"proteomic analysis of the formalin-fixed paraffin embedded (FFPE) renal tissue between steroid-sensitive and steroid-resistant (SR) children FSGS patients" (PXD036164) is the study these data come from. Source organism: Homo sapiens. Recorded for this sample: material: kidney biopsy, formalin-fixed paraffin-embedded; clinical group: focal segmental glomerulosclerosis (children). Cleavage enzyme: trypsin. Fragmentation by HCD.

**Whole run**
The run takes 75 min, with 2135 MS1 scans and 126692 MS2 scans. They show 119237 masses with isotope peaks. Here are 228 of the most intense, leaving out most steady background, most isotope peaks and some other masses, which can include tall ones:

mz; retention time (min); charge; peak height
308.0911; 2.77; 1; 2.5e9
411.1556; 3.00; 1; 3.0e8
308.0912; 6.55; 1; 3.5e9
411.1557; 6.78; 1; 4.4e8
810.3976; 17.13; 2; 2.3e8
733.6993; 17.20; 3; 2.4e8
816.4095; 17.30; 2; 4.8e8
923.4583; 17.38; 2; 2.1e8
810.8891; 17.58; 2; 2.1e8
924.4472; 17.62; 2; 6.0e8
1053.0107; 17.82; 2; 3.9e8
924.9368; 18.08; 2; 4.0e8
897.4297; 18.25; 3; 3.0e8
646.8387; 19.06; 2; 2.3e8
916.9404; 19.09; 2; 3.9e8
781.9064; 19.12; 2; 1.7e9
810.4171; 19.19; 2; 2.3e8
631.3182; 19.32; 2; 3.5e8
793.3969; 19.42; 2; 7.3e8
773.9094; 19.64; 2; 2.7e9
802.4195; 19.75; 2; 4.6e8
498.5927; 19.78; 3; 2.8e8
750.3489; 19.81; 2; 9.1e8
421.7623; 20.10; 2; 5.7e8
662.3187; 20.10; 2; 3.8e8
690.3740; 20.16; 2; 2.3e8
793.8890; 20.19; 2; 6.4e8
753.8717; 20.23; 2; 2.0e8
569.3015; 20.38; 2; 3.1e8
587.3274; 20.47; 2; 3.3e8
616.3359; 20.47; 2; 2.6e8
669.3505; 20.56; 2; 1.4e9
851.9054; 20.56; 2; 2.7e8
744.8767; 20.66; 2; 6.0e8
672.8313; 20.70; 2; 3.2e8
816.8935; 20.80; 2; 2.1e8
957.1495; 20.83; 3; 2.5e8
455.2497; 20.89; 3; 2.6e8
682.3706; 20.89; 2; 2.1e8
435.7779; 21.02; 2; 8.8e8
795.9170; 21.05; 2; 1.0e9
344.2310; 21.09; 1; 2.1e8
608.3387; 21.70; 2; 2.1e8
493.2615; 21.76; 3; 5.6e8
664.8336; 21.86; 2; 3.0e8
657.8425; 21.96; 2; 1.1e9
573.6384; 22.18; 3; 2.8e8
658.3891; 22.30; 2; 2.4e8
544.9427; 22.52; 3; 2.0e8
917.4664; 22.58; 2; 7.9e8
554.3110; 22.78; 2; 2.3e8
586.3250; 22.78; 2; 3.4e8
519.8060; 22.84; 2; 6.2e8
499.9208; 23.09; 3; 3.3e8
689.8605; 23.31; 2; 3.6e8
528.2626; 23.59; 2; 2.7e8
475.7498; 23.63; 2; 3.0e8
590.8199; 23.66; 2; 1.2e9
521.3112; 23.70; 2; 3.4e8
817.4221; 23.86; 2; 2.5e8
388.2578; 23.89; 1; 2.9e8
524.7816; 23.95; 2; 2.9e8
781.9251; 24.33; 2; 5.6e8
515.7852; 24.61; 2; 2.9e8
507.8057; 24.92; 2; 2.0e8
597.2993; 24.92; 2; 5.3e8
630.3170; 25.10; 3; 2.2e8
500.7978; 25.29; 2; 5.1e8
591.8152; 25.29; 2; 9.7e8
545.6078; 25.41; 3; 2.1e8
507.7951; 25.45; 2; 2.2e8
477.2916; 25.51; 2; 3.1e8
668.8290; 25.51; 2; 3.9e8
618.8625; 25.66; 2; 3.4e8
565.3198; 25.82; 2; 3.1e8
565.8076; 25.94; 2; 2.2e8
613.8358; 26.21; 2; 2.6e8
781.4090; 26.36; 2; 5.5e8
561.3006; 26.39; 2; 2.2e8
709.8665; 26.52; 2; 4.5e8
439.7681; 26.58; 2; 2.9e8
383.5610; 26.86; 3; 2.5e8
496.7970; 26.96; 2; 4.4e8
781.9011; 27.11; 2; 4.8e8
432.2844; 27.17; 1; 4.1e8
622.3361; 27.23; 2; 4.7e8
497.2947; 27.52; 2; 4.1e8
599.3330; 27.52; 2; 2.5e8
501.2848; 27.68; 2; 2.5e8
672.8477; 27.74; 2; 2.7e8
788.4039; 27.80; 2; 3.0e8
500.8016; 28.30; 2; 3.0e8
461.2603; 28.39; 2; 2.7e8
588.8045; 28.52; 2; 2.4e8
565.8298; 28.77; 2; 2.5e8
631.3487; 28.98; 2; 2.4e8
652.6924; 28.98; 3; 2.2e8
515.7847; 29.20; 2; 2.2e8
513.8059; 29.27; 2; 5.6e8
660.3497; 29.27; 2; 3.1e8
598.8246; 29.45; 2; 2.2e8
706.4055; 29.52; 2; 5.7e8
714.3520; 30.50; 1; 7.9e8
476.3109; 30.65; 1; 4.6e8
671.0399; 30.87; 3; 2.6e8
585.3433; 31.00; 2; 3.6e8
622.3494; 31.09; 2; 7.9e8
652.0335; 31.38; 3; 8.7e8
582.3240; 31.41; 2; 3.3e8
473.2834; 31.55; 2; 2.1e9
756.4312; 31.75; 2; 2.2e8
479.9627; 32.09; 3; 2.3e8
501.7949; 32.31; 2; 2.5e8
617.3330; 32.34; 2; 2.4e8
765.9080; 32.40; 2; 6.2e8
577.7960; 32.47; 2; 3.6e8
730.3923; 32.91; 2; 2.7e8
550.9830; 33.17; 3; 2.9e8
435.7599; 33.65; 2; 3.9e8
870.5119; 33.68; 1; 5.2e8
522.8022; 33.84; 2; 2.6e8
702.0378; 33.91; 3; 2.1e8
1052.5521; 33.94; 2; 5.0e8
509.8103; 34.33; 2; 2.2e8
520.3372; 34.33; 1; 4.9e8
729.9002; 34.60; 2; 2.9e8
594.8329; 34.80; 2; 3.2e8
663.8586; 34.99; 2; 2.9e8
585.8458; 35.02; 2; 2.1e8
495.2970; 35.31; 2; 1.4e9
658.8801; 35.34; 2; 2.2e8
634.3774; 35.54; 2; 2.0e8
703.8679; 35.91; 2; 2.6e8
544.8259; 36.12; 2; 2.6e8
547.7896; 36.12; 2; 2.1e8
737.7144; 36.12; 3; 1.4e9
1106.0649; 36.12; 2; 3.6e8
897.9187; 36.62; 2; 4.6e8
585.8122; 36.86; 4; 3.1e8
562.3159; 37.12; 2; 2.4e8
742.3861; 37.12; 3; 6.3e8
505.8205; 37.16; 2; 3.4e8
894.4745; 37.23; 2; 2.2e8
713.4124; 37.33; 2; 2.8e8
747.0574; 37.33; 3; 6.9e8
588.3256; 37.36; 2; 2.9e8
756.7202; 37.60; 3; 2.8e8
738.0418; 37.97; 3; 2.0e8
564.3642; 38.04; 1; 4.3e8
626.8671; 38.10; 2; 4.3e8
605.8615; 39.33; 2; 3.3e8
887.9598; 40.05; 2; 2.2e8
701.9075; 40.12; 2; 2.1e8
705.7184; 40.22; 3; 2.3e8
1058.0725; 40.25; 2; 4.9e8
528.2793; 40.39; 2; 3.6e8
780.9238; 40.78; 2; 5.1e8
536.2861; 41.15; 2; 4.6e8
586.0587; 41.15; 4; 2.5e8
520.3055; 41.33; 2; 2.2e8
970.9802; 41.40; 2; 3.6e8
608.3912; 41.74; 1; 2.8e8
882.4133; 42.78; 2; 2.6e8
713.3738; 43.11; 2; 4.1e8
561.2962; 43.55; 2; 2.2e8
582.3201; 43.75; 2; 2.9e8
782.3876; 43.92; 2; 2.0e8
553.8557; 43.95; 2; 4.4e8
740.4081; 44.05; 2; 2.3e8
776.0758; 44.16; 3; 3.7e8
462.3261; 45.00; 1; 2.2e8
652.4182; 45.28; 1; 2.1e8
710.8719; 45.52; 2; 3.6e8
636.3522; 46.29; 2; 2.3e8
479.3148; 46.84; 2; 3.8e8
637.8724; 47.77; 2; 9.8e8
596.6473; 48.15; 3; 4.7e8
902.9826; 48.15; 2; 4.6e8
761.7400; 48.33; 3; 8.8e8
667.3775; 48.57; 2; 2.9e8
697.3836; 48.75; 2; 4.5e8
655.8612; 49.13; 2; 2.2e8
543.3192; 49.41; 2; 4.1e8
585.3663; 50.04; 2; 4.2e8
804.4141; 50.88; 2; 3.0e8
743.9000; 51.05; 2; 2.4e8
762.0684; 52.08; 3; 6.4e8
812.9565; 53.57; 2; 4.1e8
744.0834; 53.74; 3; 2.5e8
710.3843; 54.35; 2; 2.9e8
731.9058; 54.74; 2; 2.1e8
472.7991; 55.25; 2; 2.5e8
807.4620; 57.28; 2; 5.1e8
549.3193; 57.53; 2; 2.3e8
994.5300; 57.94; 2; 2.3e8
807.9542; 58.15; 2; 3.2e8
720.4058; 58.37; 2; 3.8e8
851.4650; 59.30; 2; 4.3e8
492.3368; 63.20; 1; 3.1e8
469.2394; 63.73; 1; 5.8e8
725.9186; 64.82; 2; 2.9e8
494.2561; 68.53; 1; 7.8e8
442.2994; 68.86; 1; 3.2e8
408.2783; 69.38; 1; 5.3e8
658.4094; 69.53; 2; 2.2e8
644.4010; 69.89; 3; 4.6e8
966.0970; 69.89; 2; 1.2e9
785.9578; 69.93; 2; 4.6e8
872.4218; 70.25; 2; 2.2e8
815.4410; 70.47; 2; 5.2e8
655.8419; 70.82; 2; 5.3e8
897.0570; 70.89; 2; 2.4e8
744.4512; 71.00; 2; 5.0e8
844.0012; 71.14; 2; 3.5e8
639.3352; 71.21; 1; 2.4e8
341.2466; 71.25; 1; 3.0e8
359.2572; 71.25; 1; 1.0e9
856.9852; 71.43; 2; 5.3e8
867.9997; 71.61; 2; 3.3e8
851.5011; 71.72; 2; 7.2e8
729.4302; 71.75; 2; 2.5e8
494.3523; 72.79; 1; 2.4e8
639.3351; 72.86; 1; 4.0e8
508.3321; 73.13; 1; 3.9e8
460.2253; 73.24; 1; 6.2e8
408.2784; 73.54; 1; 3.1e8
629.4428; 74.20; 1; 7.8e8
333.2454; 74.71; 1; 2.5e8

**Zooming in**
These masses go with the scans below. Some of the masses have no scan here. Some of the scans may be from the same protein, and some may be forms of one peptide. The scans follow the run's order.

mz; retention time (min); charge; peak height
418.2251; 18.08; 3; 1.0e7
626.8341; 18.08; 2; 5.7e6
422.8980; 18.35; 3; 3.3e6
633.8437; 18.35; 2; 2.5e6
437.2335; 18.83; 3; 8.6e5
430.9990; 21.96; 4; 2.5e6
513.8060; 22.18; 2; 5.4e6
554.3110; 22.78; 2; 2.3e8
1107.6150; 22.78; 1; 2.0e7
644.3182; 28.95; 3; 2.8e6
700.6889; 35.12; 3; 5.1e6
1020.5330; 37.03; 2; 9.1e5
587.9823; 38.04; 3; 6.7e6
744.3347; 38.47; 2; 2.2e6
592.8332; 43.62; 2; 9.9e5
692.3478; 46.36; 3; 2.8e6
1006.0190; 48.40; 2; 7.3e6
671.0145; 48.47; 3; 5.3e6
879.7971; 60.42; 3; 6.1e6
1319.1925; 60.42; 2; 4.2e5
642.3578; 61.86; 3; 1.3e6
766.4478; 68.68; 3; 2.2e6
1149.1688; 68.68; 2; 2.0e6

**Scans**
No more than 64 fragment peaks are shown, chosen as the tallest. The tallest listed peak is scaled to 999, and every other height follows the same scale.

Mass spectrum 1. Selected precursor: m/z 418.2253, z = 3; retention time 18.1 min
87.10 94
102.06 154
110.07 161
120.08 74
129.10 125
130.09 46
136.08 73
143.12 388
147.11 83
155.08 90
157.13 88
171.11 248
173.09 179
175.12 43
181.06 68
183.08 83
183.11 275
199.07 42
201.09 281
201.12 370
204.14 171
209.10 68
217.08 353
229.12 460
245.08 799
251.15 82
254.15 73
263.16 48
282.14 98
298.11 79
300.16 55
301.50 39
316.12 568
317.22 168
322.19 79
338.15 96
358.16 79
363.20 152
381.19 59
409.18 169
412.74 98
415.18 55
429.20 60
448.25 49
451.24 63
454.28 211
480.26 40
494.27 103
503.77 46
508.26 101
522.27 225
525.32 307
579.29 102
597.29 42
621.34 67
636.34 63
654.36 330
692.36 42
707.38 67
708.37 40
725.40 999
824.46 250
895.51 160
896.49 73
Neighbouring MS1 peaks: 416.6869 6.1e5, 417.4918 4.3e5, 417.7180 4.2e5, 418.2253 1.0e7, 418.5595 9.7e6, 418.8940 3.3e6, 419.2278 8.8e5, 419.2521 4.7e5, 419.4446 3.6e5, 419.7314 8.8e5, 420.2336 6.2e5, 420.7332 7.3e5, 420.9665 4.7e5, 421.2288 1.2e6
Explained peaks:
147.11 y1+ +K
204.14 y2+ +G
317.22 y3+ +L
454.28 y4+ +H
525.32 y5+ +A
263.16 y5++
654.36 y6+ +E
725.40 y7+ +A
363.20 y7++
824.46 y8+ +V
412.74 y8++
895.51 y9+ +A
229.12 b2+ +LD
358.16 b3+ +E
429.20 b4+ +A
129.10 y1-H2O+
130.09 y1-NH3+
636.34 y6-H2O+
708.37 y7-NH3+
503.77 y10-H2O++
201.12 a2+
143.12 internal AV-CO
171.11 internal AV
173.09 internal EA-CO
183.08 internal EA-H2O
201.09 internal EA
209.10 internal AH
217.08 internal DE-CO
245.08 internal DE
251.15 internal HL
282.14 internal EAV-H2O
298.11 internal DEA-H2O
300.16 internal EAV
316.12 internal DEA
322.19 internal AHL
338.15 internal EAH
409.18 internal AEAH
415.18 internal DEAV
102.06 imm E
110.07 imm H
Candidate sequences:
  LDEAVAEAHLGK 0.99
Source protein: Adenosylhomocysteinase (AHCY, P23526)

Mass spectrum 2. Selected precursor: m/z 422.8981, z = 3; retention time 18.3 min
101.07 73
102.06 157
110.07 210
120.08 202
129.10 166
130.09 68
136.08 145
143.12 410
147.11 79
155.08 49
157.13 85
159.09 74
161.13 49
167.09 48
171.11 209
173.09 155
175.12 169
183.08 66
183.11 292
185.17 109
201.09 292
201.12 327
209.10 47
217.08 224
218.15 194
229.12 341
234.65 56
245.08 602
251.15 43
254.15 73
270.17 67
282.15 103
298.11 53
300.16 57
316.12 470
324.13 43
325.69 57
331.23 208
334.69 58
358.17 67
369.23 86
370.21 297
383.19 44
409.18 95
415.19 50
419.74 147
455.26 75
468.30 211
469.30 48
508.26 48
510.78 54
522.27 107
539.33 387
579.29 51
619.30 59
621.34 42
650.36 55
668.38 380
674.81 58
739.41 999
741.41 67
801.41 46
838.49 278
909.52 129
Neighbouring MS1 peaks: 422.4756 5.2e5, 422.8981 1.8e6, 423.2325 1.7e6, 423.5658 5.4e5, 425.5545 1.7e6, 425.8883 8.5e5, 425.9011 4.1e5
Explained peaks: no assignments
Candidate sequences: none found

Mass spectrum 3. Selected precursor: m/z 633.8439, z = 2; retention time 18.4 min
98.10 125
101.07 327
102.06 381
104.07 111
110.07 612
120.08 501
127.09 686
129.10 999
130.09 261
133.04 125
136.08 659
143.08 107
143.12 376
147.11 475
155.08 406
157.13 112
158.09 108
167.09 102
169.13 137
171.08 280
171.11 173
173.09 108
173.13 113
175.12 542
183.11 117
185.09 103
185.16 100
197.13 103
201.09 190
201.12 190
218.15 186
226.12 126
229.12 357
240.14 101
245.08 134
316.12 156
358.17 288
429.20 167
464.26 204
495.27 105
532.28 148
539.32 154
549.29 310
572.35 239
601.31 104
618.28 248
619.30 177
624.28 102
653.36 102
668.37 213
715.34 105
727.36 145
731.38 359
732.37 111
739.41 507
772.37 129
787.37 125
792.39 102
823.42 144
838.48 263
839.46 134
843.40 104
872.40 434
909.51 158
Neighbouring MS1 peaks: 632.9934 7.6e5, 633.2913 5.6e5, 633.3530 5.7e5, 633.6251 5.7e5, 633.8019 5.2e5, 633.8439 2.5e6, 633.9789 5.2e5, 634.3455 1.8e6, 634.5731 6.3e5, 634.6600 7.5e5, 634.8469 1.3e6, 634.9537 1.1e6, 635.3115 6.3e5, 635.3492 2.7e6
Explained peaks:
147.11 y1+ +K
668.37 y6+
739.41 y7+ +A
838.48 y8+ +V
909.51 y9+ +A
229.12 b2+ +LD
358.17 b3+ +E
429.20 b4+ +A
532.28 b10++
129.10 y1-H2O+
130.09 y1-NH3+
201.12 a2+
316.12 internal DEA
102.06 imm E
110.07 imm H
Candidate sequences:
  LDEAVAE(+14.02)AHLGK 0.35
  another sequence or form 0.65
Source protein: Adenosylhomocysteinase (AHCY, P23526), if the peptide is right

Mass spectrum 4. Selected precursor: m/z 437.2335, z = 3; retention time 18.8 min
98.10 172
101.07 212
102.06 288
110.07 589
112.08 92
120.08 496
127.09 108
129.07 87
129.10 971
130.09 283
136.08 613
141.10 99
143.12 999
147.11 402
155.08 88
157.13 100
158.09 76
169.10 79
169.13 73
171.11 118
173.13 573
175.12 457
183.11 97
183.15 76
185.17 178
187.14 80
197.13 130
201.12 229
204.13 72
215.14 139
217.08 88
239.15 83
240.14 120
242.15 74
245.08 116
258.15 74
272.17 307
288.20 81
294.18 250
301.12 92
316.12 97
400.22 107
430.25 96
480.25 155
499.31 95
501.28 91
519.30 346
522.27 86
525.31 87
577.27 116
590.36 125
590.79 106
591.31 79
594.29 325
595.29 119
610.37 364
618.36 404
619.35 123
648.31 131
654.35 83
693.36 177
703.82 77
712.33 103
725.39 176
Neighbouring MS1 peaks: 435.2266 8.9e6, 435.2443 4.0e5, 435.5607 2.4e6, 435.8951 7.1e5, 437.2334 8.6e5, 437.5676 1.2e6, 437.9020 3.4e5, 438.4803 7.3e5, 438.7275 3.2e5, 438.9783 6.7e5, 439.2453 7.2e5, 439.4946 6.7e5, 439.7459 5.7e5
Against scan 1, this peptide measures about 57.02 Da heavier. Recurring here: that scan's y1+, y2+, y5+, y6+ and y7+.
Explained peaks:
147.11 y1+ +K
204.13 y2+ +G
525.31 y5+ +AHL
654.35 y6+ +E
725.39 y7+ +A
171.11 b1+ +(+57.02)-L
129.10 y1-H2O+
130.09 y1-NH3+
143.12 a1+
258.15 a2+
242.15 internal AVA
316.12 internal DEA
102.06 imm E
110.07 imm H
Candidate sequences:
  (+57.02)-LDEAVAEAHLGK 0.70
  another sequence or form 0.30
Source protein: Adenosylhomocysteinase (AHCY, P23526), if the peptide is right

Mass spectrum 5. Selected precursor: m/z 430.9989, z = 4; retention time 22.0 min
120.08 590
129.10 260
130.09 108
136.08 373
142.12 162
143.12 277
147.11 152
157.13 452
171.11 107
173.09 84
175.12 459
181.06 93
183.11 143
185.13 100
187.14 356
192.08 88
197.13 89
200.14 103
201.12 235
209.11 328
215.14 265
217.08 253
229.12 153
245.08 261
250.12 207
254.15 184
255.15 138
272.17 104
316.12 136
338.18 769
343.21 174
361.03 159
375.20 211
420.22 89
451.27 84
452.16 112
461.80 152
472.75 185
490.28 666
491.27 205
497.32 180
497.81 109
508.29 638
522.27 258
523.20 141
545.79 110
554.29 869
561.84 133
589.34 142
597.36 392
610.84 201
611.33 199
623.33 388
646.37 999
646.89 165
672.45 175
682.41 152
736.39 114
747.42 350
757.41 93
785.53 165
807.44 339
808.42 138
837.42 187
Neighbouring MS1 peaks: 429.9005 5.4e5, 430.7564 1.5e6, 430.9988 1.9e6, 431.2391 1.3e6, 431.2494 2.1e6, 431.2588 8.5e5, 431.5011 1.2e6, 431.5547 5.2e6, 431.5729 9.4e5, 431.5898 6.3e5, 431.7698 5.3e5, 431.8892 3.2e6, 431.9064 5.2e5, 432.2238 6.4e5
Explained peaks:
147.11 y1+ +K
672.45 y6+
785.53 y7+ +L
461.80 y8++ +H
497.32 y9++ +A
561.84 y10++ +E
597.36 y11++ +A
646.89 y12++ +V
682.41 y13++ +A
229.12 b2+ +LD
129.10 y1-H2O+
130.09 y1-NH3+
201.12 a2+
Candidate sequences:
  LDEAVAEAHLGK(+14.02)LNVK 0.35
  another sequence or form 0.65
Source protein: Adenosylhomocysteinase (AHCY, P23526), if the peptide is right

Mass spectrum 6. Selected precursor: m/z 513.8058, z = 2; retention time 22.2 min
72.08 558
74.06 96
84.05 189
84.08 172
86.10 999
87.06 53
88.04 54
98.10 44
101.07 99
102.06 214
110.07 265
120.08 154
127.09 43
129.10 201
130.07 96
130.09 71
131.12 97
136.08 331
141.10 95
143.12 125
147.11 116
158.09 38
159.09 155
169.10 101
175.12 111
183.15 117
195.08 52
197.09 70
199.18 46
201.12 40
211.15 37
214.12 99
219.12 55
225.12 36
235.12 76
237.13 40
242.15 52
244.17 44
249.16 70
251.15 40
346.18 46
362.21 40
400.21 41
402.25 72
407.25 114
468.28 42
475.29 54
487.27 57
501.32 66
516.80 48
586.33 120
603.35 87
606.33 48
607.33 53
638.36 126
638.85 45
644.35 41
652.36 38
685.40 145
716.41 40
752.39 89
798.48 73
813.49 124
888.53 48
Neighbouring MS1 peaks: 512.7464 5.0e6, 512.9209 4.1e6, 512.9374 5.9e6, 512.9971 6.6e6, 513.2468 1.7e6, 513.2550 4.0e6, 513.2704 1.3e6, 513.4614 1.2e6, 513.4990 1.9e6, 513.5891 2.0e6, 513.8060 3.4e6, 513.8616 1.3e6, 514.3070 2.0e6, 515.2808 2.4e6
Explained peaks:
147.11 y1+ +K
475.29 y5+
603.35 y6+ +Q
813.49 y8+ +PI
407.25 y8++
214.12 b2+ +VN
129.10 y1-H2O+
130.09 y1-NH3+
586.33 y6-NH3+
197.09 b2-NH3+
242.15 internal GLA
72.08 imm V
84.05 imm Q-NH3
84.08 imm K-NH3
86.10 imm L/I
87.06 imm N
101.07 imm Q
Candidate sequences:
  VNPIQGLASK 0.90
Source protein: Cytochrome c oxidase subunit 4 isoform 1, mitochondrial (COX4I1, P13073)

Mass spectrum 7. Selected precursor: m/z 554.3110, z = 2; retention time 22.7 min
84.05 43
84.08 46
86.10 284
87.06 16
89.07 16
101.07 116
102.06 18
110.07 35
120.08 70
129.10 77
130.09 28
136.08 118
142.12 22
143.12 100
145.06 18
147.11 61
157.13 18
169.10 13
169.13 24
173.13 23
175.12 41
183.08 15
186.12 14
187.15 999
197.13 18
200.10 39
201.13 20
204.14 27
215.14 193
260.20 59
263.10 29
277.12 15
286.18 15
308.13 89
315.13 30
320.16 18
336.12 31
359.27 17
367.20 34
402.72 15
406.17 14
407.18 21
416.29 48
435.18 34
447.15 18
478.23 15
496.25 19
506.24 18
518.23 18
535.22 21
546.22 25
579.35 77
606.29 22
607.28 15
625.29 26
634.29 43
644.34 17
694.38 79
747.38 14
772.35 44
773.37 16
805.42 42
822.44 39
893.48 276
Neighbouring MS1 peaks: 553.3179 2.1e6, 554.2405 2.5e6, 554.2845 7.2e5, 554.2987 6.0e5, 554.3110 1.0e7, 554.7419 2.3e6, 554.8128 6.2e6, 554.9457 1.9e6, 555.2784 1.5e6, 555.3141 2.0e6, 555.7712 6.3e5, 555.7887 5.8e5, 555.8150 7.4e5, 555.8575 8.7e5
Explained peaks:
147.11 y1+ +K
260.20 y2+ +L
359.27 y3+ +V
416.29 y4+ +G
579.35 y5+ +Y
694.38 y6+ +D
822.44 y7+ +Q
893.48 y8+ +A
215.14 b2+ +TI
286.18 b3+ +A
129.10 y1-H2O+
130.09 y1-NH3+
805.42 y7-NH3+
402.72 y7-H2O++
197.13 b2-H2O+
187.15 a2+
200.10 internal AQ
320.16 internal YGV
336.12 internal DYG
84.05 imm Q-NH3
84.08 imm K-NH3
86.10 imm L/I
101.07 imm Q
136.08 imm Y
Candidate sequences:
  TIAQDYGVLK 0.99
Source protein: Peroxiredoxin-1 (PRDX1, Q06830)

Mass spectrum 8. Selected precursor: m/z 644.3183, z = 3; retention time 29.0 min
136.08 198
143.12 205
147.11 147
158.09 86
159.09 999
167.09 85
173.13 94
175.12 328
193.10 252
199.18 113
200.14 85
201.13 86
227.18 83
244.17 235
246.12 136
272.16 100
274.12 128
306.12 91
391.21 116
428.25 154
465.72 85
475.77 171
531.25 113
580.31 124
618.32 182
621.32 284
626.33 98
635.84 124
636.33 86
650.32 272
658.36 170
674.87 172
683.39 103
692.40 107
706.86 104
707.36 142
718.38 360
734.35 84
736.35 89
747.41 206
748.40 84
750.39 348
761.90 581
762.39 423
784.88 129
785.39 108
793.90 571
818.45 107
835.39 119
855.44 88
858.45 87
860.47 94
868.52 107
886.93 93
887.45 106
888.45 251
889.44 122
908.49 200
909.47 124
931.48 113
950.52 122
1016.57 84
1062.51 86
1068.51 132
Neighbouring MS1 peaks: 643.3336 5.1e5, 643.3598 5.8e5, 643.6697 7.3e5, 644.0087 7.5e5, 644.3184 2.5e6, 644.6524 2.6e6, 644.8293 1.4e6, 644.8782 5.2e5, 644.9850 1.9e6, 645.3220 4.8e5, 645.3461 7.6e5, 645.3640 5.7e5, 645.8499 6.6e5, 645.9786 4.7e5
Explained peaks:
175.12 y1+ +R
580.31 y4+ +ELY
950.52 y7+ +EK(+14.02)V
475.77 y7++
650.32 y10++ +SM(+15.99)D
706.86 y11++ +L
750.39 y12++ +S
793.90 y13++ +S
886.93 y14++ +W
158.09 y1-NH3+
618.32 y10-CH4SO++
718.38 y12-CH4SO++
761.90 y13-CH4SO++
784.88 y13-H2O++
785.39 y13-NH3++
136.08 imm Y
159.09 imm W
707.36 y11++ isotope
Candidate sequences:
  ASWSSLSM(+15.99)DEK(+14.02)VELYR 0.60
  ASWSSLSM(+15.99)DE(+14.02)KVELYR 0.25
  another sequence or form 0.15
Source protein: Cytochrome c oxidase subunit 4 isoform 1, mitochondrial (COX4I1, P13073)

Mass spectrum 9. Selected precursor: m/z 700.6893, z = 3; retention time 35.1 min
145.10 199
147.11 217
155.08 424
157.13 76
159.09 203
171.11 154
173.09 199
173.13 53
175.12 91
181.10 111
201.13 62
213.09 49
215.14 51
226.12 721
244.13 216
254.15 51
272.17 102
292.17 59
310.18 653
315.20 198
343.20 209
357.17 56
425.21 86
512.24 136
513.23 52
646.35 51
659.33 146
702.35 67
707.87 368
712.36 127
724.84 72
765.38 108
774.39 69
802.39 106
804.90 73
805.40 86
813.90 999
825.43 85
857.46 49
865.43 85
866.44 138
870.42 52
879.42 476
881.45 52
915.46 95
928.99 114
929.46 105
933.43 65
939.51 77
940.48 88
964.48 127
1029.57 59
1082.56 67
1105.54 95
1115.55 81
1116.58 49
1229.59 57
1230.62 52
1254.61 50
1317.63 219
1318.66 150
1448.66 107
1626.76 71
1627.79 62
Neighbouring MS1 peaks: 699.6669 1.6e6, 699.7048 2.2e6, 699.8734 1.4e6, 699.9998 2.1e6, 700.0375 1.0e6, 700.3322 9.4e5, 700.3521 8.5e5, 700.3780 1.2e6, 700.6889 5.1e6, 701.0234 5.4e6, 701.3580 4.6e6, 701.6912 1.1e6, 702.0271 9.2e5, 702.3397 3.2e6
Explained peaks:
147.11 y1+ +K
310.18 y2+ +Y
425.21 y3+ +D
512.24 y4+ +S
712.36 y6+ +SL
825.43 y7+ +I
1082.56 y9+ +K(+14.02)D
707.87 y12++ +GQF
765.38 y13++ +D
813.90 y14++ +P
879.42 y15++ +M
964.48 y17++ +AV
173.09 b2+ +AT
244.13 b3+ +A
343.20 b4+ +V
292.17 y2-H2O+
804.90 y14-H2O++
805.40 y14-NH3++
870.42 y15-H2O++
155.08 b2-H2O+
226.12 b3-H2O+
145.10 a2+
315.20 a4+
171.11 internal AV
173.13 internal IS-CO
201.13 internal IS
213.09 internal PD
Candidate sequences:
  ATAVMPDGQFK(+14.02)DISLSDYK 0.70
  ATAVMPDGQFKD(+14.02)ISLSDYK 0.20
Source protein: Peroxiredoxin-1 (PRDX1, Q06830)

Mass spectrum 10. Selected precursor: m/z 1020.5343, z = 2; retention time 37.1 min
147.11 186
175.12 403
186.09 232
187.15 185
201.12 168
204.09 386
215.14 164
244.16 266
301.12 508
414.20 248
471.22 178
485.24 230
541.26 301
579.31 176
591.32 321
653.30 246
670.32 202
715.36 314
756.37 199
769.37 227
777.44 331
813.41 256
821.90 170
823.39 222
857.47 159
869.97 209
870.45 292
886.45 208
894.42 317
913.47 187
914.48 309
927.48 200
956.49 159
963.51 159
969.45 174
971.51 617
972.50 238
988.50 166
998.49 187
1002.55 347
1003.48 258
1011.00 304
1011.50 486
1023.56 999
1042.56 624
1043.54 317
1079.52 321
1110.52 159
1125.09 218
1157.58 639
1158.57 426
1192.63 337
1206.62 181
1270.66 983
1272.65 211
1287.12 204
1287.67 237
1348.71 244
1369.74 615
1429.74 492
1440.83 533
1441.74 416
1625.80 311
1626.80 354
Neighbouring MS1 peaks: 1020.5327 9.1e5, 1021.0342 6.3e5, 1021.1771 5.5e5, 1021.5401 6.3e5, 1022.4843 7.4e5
Explained peaks:
175.12 y1+ +R
579.31 y5+
823.39 y7+ +DE
894.42 y8+ +A
1192.63 y10+ +LK(+57.02)
1348.71 y12+ +GV
1626.80 y14+ +DY
913.47 y16++ +AQ
215.14 b2+ +TI
187.15 a2+
Candidate sequences:
  TIAQDYGVLK(+57.02)ADEGISFR 0.40
  another sequence or form 0.60
Source protein: Peroxiredoxin-1 (PRDX1, Q06830), if the peptide is right

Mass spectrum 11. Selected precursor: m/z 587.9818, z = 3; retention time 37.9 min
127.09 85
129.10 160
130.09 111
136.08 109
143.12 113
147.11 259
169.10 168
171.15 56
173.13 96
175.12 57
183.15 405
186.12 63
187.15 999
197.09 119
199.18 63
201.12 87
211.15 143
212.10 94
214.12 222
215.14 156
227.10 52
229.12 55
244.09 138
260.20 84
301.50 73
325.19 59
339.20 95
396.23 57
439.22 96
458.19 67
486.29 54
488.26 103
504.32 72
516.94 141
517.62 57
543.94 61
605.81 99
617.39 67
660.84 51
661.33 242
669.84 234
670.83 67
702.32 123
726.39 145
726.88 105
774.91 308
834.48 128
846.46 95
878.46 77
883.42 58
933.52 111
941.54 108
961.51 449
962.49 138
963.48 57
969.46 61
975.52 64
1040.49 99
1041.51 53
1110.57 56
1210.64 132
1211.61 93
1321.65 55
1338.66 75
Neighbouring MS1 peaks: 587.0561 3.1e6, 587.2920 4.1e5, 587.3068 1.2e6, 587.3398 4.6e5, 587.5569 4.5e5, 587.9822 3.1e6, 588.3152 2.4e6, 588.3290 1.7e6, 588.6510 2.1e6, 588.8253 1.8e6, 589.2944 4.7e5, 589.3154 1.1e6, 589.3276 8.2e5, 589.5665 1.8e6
Against scan 6, this peptide measures about 735.33 Da heavier. The peaks in common include that scan's b2+ and y1+. Shifted by that mass, divided by the ion's charge: that scan's y6+ to 1338.66 (y11+ here), y8++ to 774.91 (y13++ here).
Explained peaks:
147.11 y1+ +K
439.22 y3+ +YE
969.46 y7+
1040.49 y8+ +A
605.81 y10++ +GL
1338.66 y11+ +Q
669.84 y11++
726.39 y12++ +I
774.91 y13++ +P
516.94 y13+++
214.12 b2+ +VN
129.10 y1-H2O+
130.09 y1-NH3+
1321.65 y11-NH3+
660.84 y11-H2O++
661.33 y11-NH3++
197.09 b2-NH3+
186.12 a2+
339.20 internal PIQ
396.23 internal PIQG
136.08 imm Y
Candidate sequences:
  VNPIQGLASK(+14.02)WDYEK 0.65
  VNPIQGLASKWD(+14.02)YEK 0.20
  another sequence or form 0.15
Source protein: Cytochrome c oxidase subunit 4 isoform 1, mitochondrial (COX4I1, P13073)

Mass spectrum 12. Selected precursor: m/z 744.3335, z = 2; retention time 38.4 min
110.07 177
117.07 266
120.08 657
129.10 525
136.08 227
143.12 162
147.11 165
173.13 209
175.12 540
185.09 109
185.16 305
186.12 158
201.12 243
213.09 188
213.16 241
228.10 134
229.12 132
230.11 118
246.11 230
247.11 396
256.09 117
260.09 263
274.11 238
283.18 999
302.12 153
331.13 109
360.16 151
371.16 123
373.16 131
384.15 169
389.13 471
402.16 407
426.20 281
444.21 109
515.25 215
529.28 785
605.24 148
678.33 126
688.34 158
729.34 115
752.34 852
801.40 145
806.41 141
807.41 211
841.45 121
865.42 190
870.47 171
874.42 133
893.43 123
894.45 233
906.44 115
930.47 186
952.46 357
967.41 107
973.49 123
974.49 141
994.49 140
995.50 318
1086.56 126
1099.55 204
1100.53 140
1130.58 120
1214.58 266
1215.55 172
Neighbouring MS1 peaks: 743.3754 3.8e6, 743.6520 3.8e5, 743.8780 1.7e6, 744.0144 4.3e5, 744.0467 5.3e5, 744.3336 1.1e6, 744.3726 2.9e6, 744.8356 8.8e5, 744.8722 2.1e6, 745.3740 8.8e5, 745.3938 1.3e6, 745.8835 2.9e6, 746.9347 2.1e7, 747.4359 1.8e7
Explained peaks:
175.12 y1+ +R
752.34 y6+
865.42 y7+ +L
952.46 y8+ +S
1214.58 y10+ +DF
274.11 b2+ +(+57.02)-SE
389.13 b3+ +D
256.09 b2-H2O+
117.07 a1+
246.11 a2+
120.08 imm F
136.08 imm Y
Candidate sequences:
  (+57.02)-SEDFSLPAYMDR 0.65
  SE(+57.02)DFSLPAYMDR 0.05
  another sequence or form 0.30
Source protein: Cytochrome c oxidase subunit 4 isoform 1, mitochondrial (COX4I1, P13073), if the peptide is right

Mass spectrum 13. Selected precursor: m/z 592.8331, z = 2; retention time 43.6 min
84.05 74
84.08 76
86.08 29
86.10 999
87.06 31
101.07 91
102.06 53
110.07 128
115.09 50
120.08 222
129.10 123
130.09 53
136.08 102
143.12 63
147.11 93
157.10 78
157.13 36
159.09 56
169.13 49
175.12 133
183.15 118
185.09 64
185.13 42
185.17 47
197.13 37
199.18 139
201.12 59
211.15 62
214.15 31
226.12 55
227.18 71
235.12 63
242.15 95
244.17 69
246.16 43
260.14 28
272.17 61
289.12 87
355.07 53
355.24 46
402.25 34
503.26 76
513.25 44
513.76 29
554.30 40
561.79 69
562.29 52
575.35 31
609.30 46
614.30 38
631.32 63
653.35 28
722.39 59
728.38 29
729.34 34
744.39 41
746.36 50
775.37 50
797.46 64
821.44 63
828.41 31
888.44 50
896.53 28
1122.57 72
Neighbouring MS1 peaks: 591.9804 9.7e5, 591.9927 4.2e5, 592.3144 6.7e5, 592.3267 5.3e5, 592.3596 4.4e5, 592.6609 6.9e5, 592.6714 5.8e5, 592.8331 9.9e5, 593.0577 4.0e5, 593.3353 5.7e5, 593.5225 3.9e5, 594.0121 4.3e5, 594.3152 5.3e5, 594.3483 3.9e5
Explained peaks:
147.11 y1+ +K
244.17 y2+ +P
797.46 y7+
896.53 y8+ +V
289.12 b2+ +(+27.99)-YP
828.41 b7+
129.10 y1-H2O+
130.09 y1-NH3+
84.08 imm K-NH3
86.10 imm L/I
110.07 imm H
120.08 imm F
136.08 imm Y
Candidate sequences:
  (+27.99)-YPVGVHFLPK 0.40
  another sequence or form 0.60
Source protein: Adenosylhomocysteinase (AHCY, P23526), if the peptide is right

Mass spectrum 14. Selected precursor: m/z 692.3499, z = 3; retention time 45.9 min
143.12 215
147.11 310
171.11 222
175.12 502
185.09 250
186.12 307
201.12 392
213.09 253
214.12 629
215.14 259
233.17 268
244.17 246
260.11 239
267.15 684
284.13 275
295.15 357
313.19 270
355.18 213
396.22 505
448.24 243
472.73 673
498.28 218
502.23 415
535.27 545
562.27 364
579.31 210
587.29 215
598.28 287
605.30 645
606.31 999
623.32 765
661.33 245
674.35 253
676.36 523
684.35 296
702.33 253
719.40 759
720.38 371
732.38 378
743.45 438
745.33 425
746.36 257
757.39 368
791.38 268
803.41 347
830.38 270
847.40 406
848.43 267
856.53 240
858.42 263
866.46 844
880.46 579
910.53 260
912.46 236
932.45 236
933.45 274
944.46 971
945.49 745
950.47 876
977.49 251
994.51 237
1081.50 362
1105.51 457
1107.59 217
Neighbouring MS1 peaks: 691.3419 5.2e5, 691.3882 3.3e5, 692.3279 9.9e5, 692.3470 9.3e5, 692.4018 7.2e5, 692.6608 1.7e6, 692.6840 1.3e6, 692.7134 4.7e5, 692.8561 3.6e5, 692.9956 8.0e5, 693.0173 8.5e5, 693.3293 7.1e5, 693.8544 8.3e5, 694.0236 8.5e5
Explained peaks:
147.11 y1+ +K
448.24 y4+ +TEA
535.27 y5+ +S
606.31 y6+ +A
719.40 y7+ +L
866.46 y8+ +F
994.51 y9+ +Q
623.32 b6+
720.38 b7+ +P
950.47 b9+ +TE
1081.50 b10+ +M
201.12 y2-NH3+
295.15 y6-NH3++
977.49 y9-NH3+
605.30 b6-H2O+
803.41 b8-H2O+
932.45 b9-H2O+
933.45 b9-NH3+
Candidate sequences:
  N(+0.98)GLHTVPTEMQFLASTEAK 0.95
Source protein: Na(+)/dicarboxylate cotransporter 3 (SLC13A3, Q8WWT9)

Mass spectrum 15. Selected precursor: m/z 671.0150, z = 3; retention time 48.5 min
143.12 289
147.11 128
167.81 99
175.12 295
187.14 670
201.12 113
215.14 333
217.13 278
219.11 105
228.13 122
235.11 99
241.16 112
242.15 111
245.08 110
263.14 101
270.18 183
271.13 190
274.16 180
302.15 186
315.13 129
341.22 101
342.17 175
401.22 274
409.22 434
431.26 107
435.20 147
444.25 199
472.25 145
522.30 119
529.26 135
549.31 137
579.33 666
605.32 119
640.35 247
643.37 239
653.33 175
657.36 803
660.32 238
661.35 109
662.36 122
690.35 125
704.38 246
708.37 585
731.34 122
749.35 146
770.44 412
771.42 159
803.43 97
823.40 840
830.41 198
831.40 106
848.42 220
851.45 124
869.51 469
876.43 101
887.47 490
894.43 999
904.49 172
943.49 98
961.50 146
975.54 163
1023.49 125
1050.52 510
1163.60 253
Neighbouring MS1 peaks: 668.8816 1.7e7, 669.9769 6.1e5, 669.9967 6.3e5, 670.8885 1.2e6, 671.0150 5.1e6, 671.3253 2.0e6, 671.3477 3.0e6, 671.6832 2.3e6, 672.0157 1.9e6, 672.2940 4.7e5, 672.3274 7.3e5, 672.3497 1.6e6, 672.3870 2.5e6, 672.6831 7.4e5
Relative to scan 7, this peptide measures about 903.42 Da heavier. Shared peaks include scan 7's b2+. Moved by the same mass: that scan's y1+ to 1050.52 (y9+ here), y2+ to 1163.60 (y10+ here).
Explained peaks:
175.12 y1+ +R
409.22 y3+ +SF
522.30 y4+ +I
579.33 y5+ +G
708.37 y6+ +E
823.40 y7+ +D
894.43 y8+ +A
1050.52 y9+ +K(+27.99)
1163.60 y10+ +L
215.14 b2+ +TI
529.26 b5+ +AQD
749.35 b7+ +YG
848.42 b8+ +V
961.50 b9+ +L
690.35 y6-H2O+
876.43 y8-H2O+
731.34 b7-H2O+
830.41 b8-H2O+
831.40 b8-NH3+
943.49 b9-H2O+
187.14 a2+
201.12 internal IS
228.13 internal K(+27.99)A
245.08 internal DE
270.18 internal LK(+27.99)
315.13 internal AQD
341.22 internal LK(+27.99)A
Candidate sequences:
  TIAQDYGVLK(+27.99)ADEGISFR 0.90
Source protein: Peroxiredoxin-1 (PRDX1, Q06830)

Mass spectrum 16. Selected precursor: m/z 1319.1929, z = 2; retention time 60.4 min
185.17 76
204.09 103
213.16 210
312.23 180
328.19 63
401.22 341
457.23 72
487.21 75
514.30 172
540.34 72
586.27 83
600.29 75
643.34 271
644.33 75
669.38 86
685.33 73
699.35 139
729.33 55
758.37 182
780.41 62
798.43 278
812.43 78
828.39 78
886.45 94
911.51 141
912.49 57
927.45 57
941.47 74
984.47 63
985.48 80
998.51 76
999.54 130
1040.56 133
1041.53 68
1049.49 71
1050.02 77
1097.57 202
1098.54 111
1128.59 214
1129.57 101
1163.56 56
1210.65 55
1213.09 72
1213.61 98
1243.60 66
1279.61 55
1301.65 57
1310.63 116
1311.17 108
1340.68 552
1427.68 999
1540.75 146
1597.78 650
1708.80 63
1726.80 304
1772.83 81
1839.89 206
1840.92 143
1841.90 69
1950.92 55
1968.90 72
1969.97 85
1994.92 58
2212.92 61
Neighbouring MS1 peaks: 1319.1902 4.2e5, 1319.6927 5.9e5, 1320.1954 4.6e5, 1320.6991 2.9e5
Explained peaks:
401.22 y3+ +PER
514.30 y4+ +L
643.34 y5+ +E
758.37 y6+ +D
886.45 y7+ +K
999.54 y8+ +L
1128.59 y9+ +E
1243.60 y10+ +D
1340.68 y11+ +P
1427.68 y12+ +S
1597.78 y14+ +GI
1049.49 y18++
1163.56 y20++ +LD
1213.09 y21++ +V
213.16 b2+ +LV
312.23 b3+ +V
540.34 b5+ +LD
669.38 b6+ +E
798.43 b7+ +E
911.51 b8+ +L
1040.56 b9+ +E
1097.57 b10+ +G
1210.65 b11+ +I
780.41 b7-H2O+
185.17 a2+
457.23 internal VLDE
487.21 internal LDEE
Candidate sequences:
  LVVLDEELEGISPDELKDELPER 0.99
Source protein: Glia maturation factor beta (GMFB, P60983)

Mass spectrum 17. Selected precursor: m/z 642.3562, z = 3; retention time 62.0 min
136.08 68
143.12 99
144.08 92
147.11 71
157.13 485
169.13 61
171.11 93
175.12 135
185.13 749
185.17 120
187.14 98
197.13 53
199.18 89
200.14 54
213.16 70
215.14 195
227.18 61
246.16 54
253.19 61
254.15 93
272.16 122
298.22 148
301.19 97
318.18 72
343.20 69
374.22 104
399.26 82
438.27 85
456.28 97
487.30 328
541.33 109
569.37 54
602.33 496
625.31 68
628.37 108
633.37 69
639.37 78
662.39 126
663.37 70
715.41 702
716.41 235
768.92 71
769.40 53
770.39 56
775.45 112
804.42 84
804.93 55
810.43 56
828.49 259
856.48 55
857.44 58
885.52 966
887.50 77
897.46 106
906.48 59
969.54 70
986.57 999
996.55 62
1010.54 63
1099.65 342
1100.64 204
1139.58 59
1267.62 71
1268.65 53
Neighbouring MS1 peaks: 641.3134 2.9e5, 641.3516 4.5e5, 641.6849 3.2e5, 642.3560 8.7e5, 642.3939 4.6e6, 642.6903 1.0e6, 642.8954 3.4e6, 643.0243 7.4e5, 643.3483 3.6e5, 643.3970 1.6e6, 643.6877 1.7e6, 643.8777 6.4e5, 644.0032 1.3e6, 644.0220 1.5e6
Explained peaks:
147.11 y1+ +K
663.37 y6+
810.43 y7+ +F
897.46 y8+ +S
1010.54 y9+ +I
1139.58 y10+ +E
768.92 y14++
804.42 y15++ +A
906.48 y17++ +GF
171.11 b2+ +LG
318.18 b3+ +F
143.12 a2+
Candidate sequences:
  LGFAGLVQEISFGTTK(+14.02)DK 0.25
  LGFAGLVQEISFGTTKD(+14.02)K 0.10
  another sequence or form 0.65
Source protein: T-complex protein 1 subunit epsilon (CCT5, P48643), if the peptide is right

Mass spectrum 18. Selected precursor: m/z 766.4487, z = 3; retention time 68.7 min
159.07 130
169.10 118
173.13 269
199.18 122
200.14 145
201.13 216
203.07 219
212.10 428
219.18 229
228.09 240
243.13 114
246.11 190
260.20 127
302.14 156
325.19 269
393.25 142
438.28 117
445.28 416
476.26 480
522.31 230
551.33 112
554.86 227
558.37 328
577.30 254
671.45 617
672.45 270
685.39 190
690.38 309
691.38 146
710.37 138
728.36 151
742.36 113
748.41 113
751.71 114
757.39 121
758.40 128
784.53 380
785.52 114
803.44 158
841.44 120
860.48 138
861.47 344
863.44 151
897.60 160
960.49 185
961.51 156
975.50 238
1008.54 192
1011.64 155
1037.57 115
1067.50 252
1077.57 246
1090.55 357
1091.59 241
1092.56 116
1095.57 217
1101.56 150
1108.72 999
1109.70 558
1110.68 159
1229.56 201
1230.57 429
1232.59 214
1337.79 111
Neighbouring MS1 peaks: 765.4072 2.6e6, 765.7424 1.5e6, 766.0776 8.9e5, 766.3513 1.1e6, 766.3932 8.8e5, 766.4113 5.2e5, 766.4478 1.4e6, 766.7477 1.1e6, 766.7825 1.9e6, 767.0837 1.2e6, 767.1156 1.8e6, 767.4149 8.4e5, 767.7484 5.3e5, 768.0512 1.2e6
Explained peaks:
260.20 y2+ +LK
445.28 y4+ +GQ
558.37 y5+ +L
671.45 y6+ +L
784.53 y7+ +I
897.60 y8+ +L
1011.64 y9+ +N
1108.72 y10+ +P
554.86 y10++
159.07 b2+ +SA
246.11 b3+ +S
960.49 b11+
228.09 b3-H2O+
728.36 b9-H2O+
841.44 b10-H2O+
325.19 internal PNL
438.28 internal PNLI
Candidate sequences:
  SASIGGTATLTGTAPNLILLGQLK 0.90
Source protein: Na(+)/dicarboxylate cotransporter 3 (SLC13A3, Q8WWT9)

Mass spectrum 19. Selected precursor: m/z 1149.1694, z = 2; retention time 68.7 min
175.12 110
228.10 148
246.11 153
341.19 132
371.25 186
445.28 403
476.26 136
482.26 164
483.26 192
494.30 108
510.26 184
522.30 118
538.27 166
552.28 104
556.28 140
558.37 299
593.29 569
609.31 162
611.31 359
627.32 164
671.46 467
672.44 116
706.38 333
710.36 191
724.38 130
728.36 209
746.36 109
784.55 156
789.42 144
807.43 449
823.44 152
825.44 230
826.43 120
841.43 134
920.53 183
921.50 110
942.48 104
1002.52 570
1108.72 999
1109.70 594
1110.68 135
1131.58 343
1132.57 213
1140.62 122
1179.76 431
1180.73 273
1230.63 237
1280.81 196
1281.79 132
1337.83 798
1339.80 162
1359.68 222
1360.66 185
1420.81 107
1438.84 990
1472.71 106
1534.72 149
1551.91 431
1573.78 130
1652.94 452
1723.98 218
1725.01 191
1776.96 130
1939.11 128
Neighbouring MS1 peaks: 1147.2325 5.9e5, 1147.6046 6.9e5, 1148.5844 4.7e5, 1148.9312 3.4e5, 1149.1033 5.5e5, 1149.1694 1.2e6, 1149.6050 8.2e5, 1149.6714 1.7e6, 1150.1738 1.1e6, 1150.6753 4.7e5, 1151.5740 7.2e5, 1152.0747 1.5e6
Same neutral mass as scan 18, in a different charge state and at about the same time. The peaks in common include scan 18's b3+, y4+, y5+, y6+, y7+ and y10+.
Explained peaks:
445.28 y4+
558.37 y5+ +L
671.46 y6+ +L
784.55 y7+ +I
1108.72 y10+ +PNL
1179.76 y11+ +A
1280.81 y12+ +T
1337.83 y13+ +G
1438.84 y14+ +T
1939.11 y20+
246.11 b3+ +SAS
746.36 b9+
228.10 b3-H2O+
341.19 b4-H2O+
556.28 b7-H2O+
627.32 b8-H2O+
728.36 b9-H2O+
841.43 b10-H2O+
942.48 b11-H2O+
Candidate sequences:
  SASIGGTATLTGTAPNLILLGQLK 0.90
Source protein: Na(+)/dicarboxylate cotransporter 3 (SLC13A3, Q8WWT9)

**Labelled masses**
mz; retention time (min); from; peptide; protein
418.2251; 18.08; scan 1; LDEAVAEAHLGK; AHCY
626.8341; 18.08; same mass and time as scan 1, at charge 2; LDEAVAEAHLGK; AHCY
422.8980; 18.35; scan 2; unknown; -
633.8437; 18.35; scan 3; LDEAVAE(+14.02)AHLGK (only a guess); AHCY, if the peptide is right
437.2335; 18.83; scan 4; (+57.02)-LDEAVAEAHLGK (uncertain); AHCY, if the peptide is right
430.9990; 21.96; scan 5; LDEAVAEAHLGK(+14.02)LNVK (only a guess); AHCY, if the peptide is right
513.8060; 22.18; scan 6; VNPIQGLASK; COX4I1
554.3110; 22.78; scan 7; TIAQDYGVLK; PRDX1
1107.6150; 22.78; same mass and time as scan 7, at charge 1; TIAQDYGVLK; PRDX1
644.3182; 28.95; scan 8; ASWSSLSM(+15.99)DEK(+14.02)VELYR (site uncertain); COX4I1
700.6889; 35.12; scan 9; ATAVMPDGQFK(+14.02)DISLSDYK (site uncertain); PRDX1
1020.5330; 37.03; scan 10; TIAQDYGVLK(+57.02)ADEGISFR (only a guess); PRDX1, if the peptide is right
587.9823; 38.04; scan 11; VNPIQGLASK(+14.02)WDYEK (site uncertain); COX4I1
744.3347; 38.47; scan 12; (+57.02)-SEDFSLPAYMDR (uncertain); COX4I1, if the peptide is right
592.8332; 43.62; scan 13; (+27.99)-YPVGVHFLPK (only a guess); AHCY, if the peptide is right
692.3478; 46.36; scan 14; N(+0.98)GLHTVPTEMQFLASTEAK; SLC13A3
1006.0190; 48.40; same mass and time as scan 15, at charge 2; TIAQDYGVLK(+27.99)ADEGISFR; PRDX1
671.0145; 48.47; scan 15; TIAQDYGVLK(+27.99)ADEGISFR; PRDX1
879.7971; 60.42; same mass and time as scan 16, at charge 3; LVVLDEELEGISPDELKDELPER; GMFB
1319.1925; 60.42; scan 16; LVVLDEELEGISPDELKDELPER; GMFB
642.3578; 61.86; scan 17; LGFAGLVQEISFGTTK(+14.02)DK (only a guess); CCT5, if the peptide is right
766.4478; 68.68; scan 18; SASIGGTATLTGTAPNLILLGQLK; SLC13A3
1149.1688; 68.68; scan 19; SASIGGTATLTGTAPNLILLGQLK; SLC13A3

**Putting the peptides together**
- Scans 6, 8 and 11: 3 peptides of Cytochrome c oxidase subunit 4 isoform 1, mitochondrial (COX4I1, P13073). These scans cover residues 68-83 and 150-164 of its 169 residues. Scan 12 may belong here too.
- Scans 7, 9 and 15: 3 peptides of Peroxiredoxin-1 (PRDX1, Q06830). These scans cover residues 17-35 and 111-128 of its 199 residues. Scan 10 may belong here too.
- Scans 14, 18 and 19: 2 peptides of Na(+)/dicarboxylate cotransporter 3 (SLC13A3, Q8WWT9). These scans cover residues 186-204 and 241-264 of its 602 residues.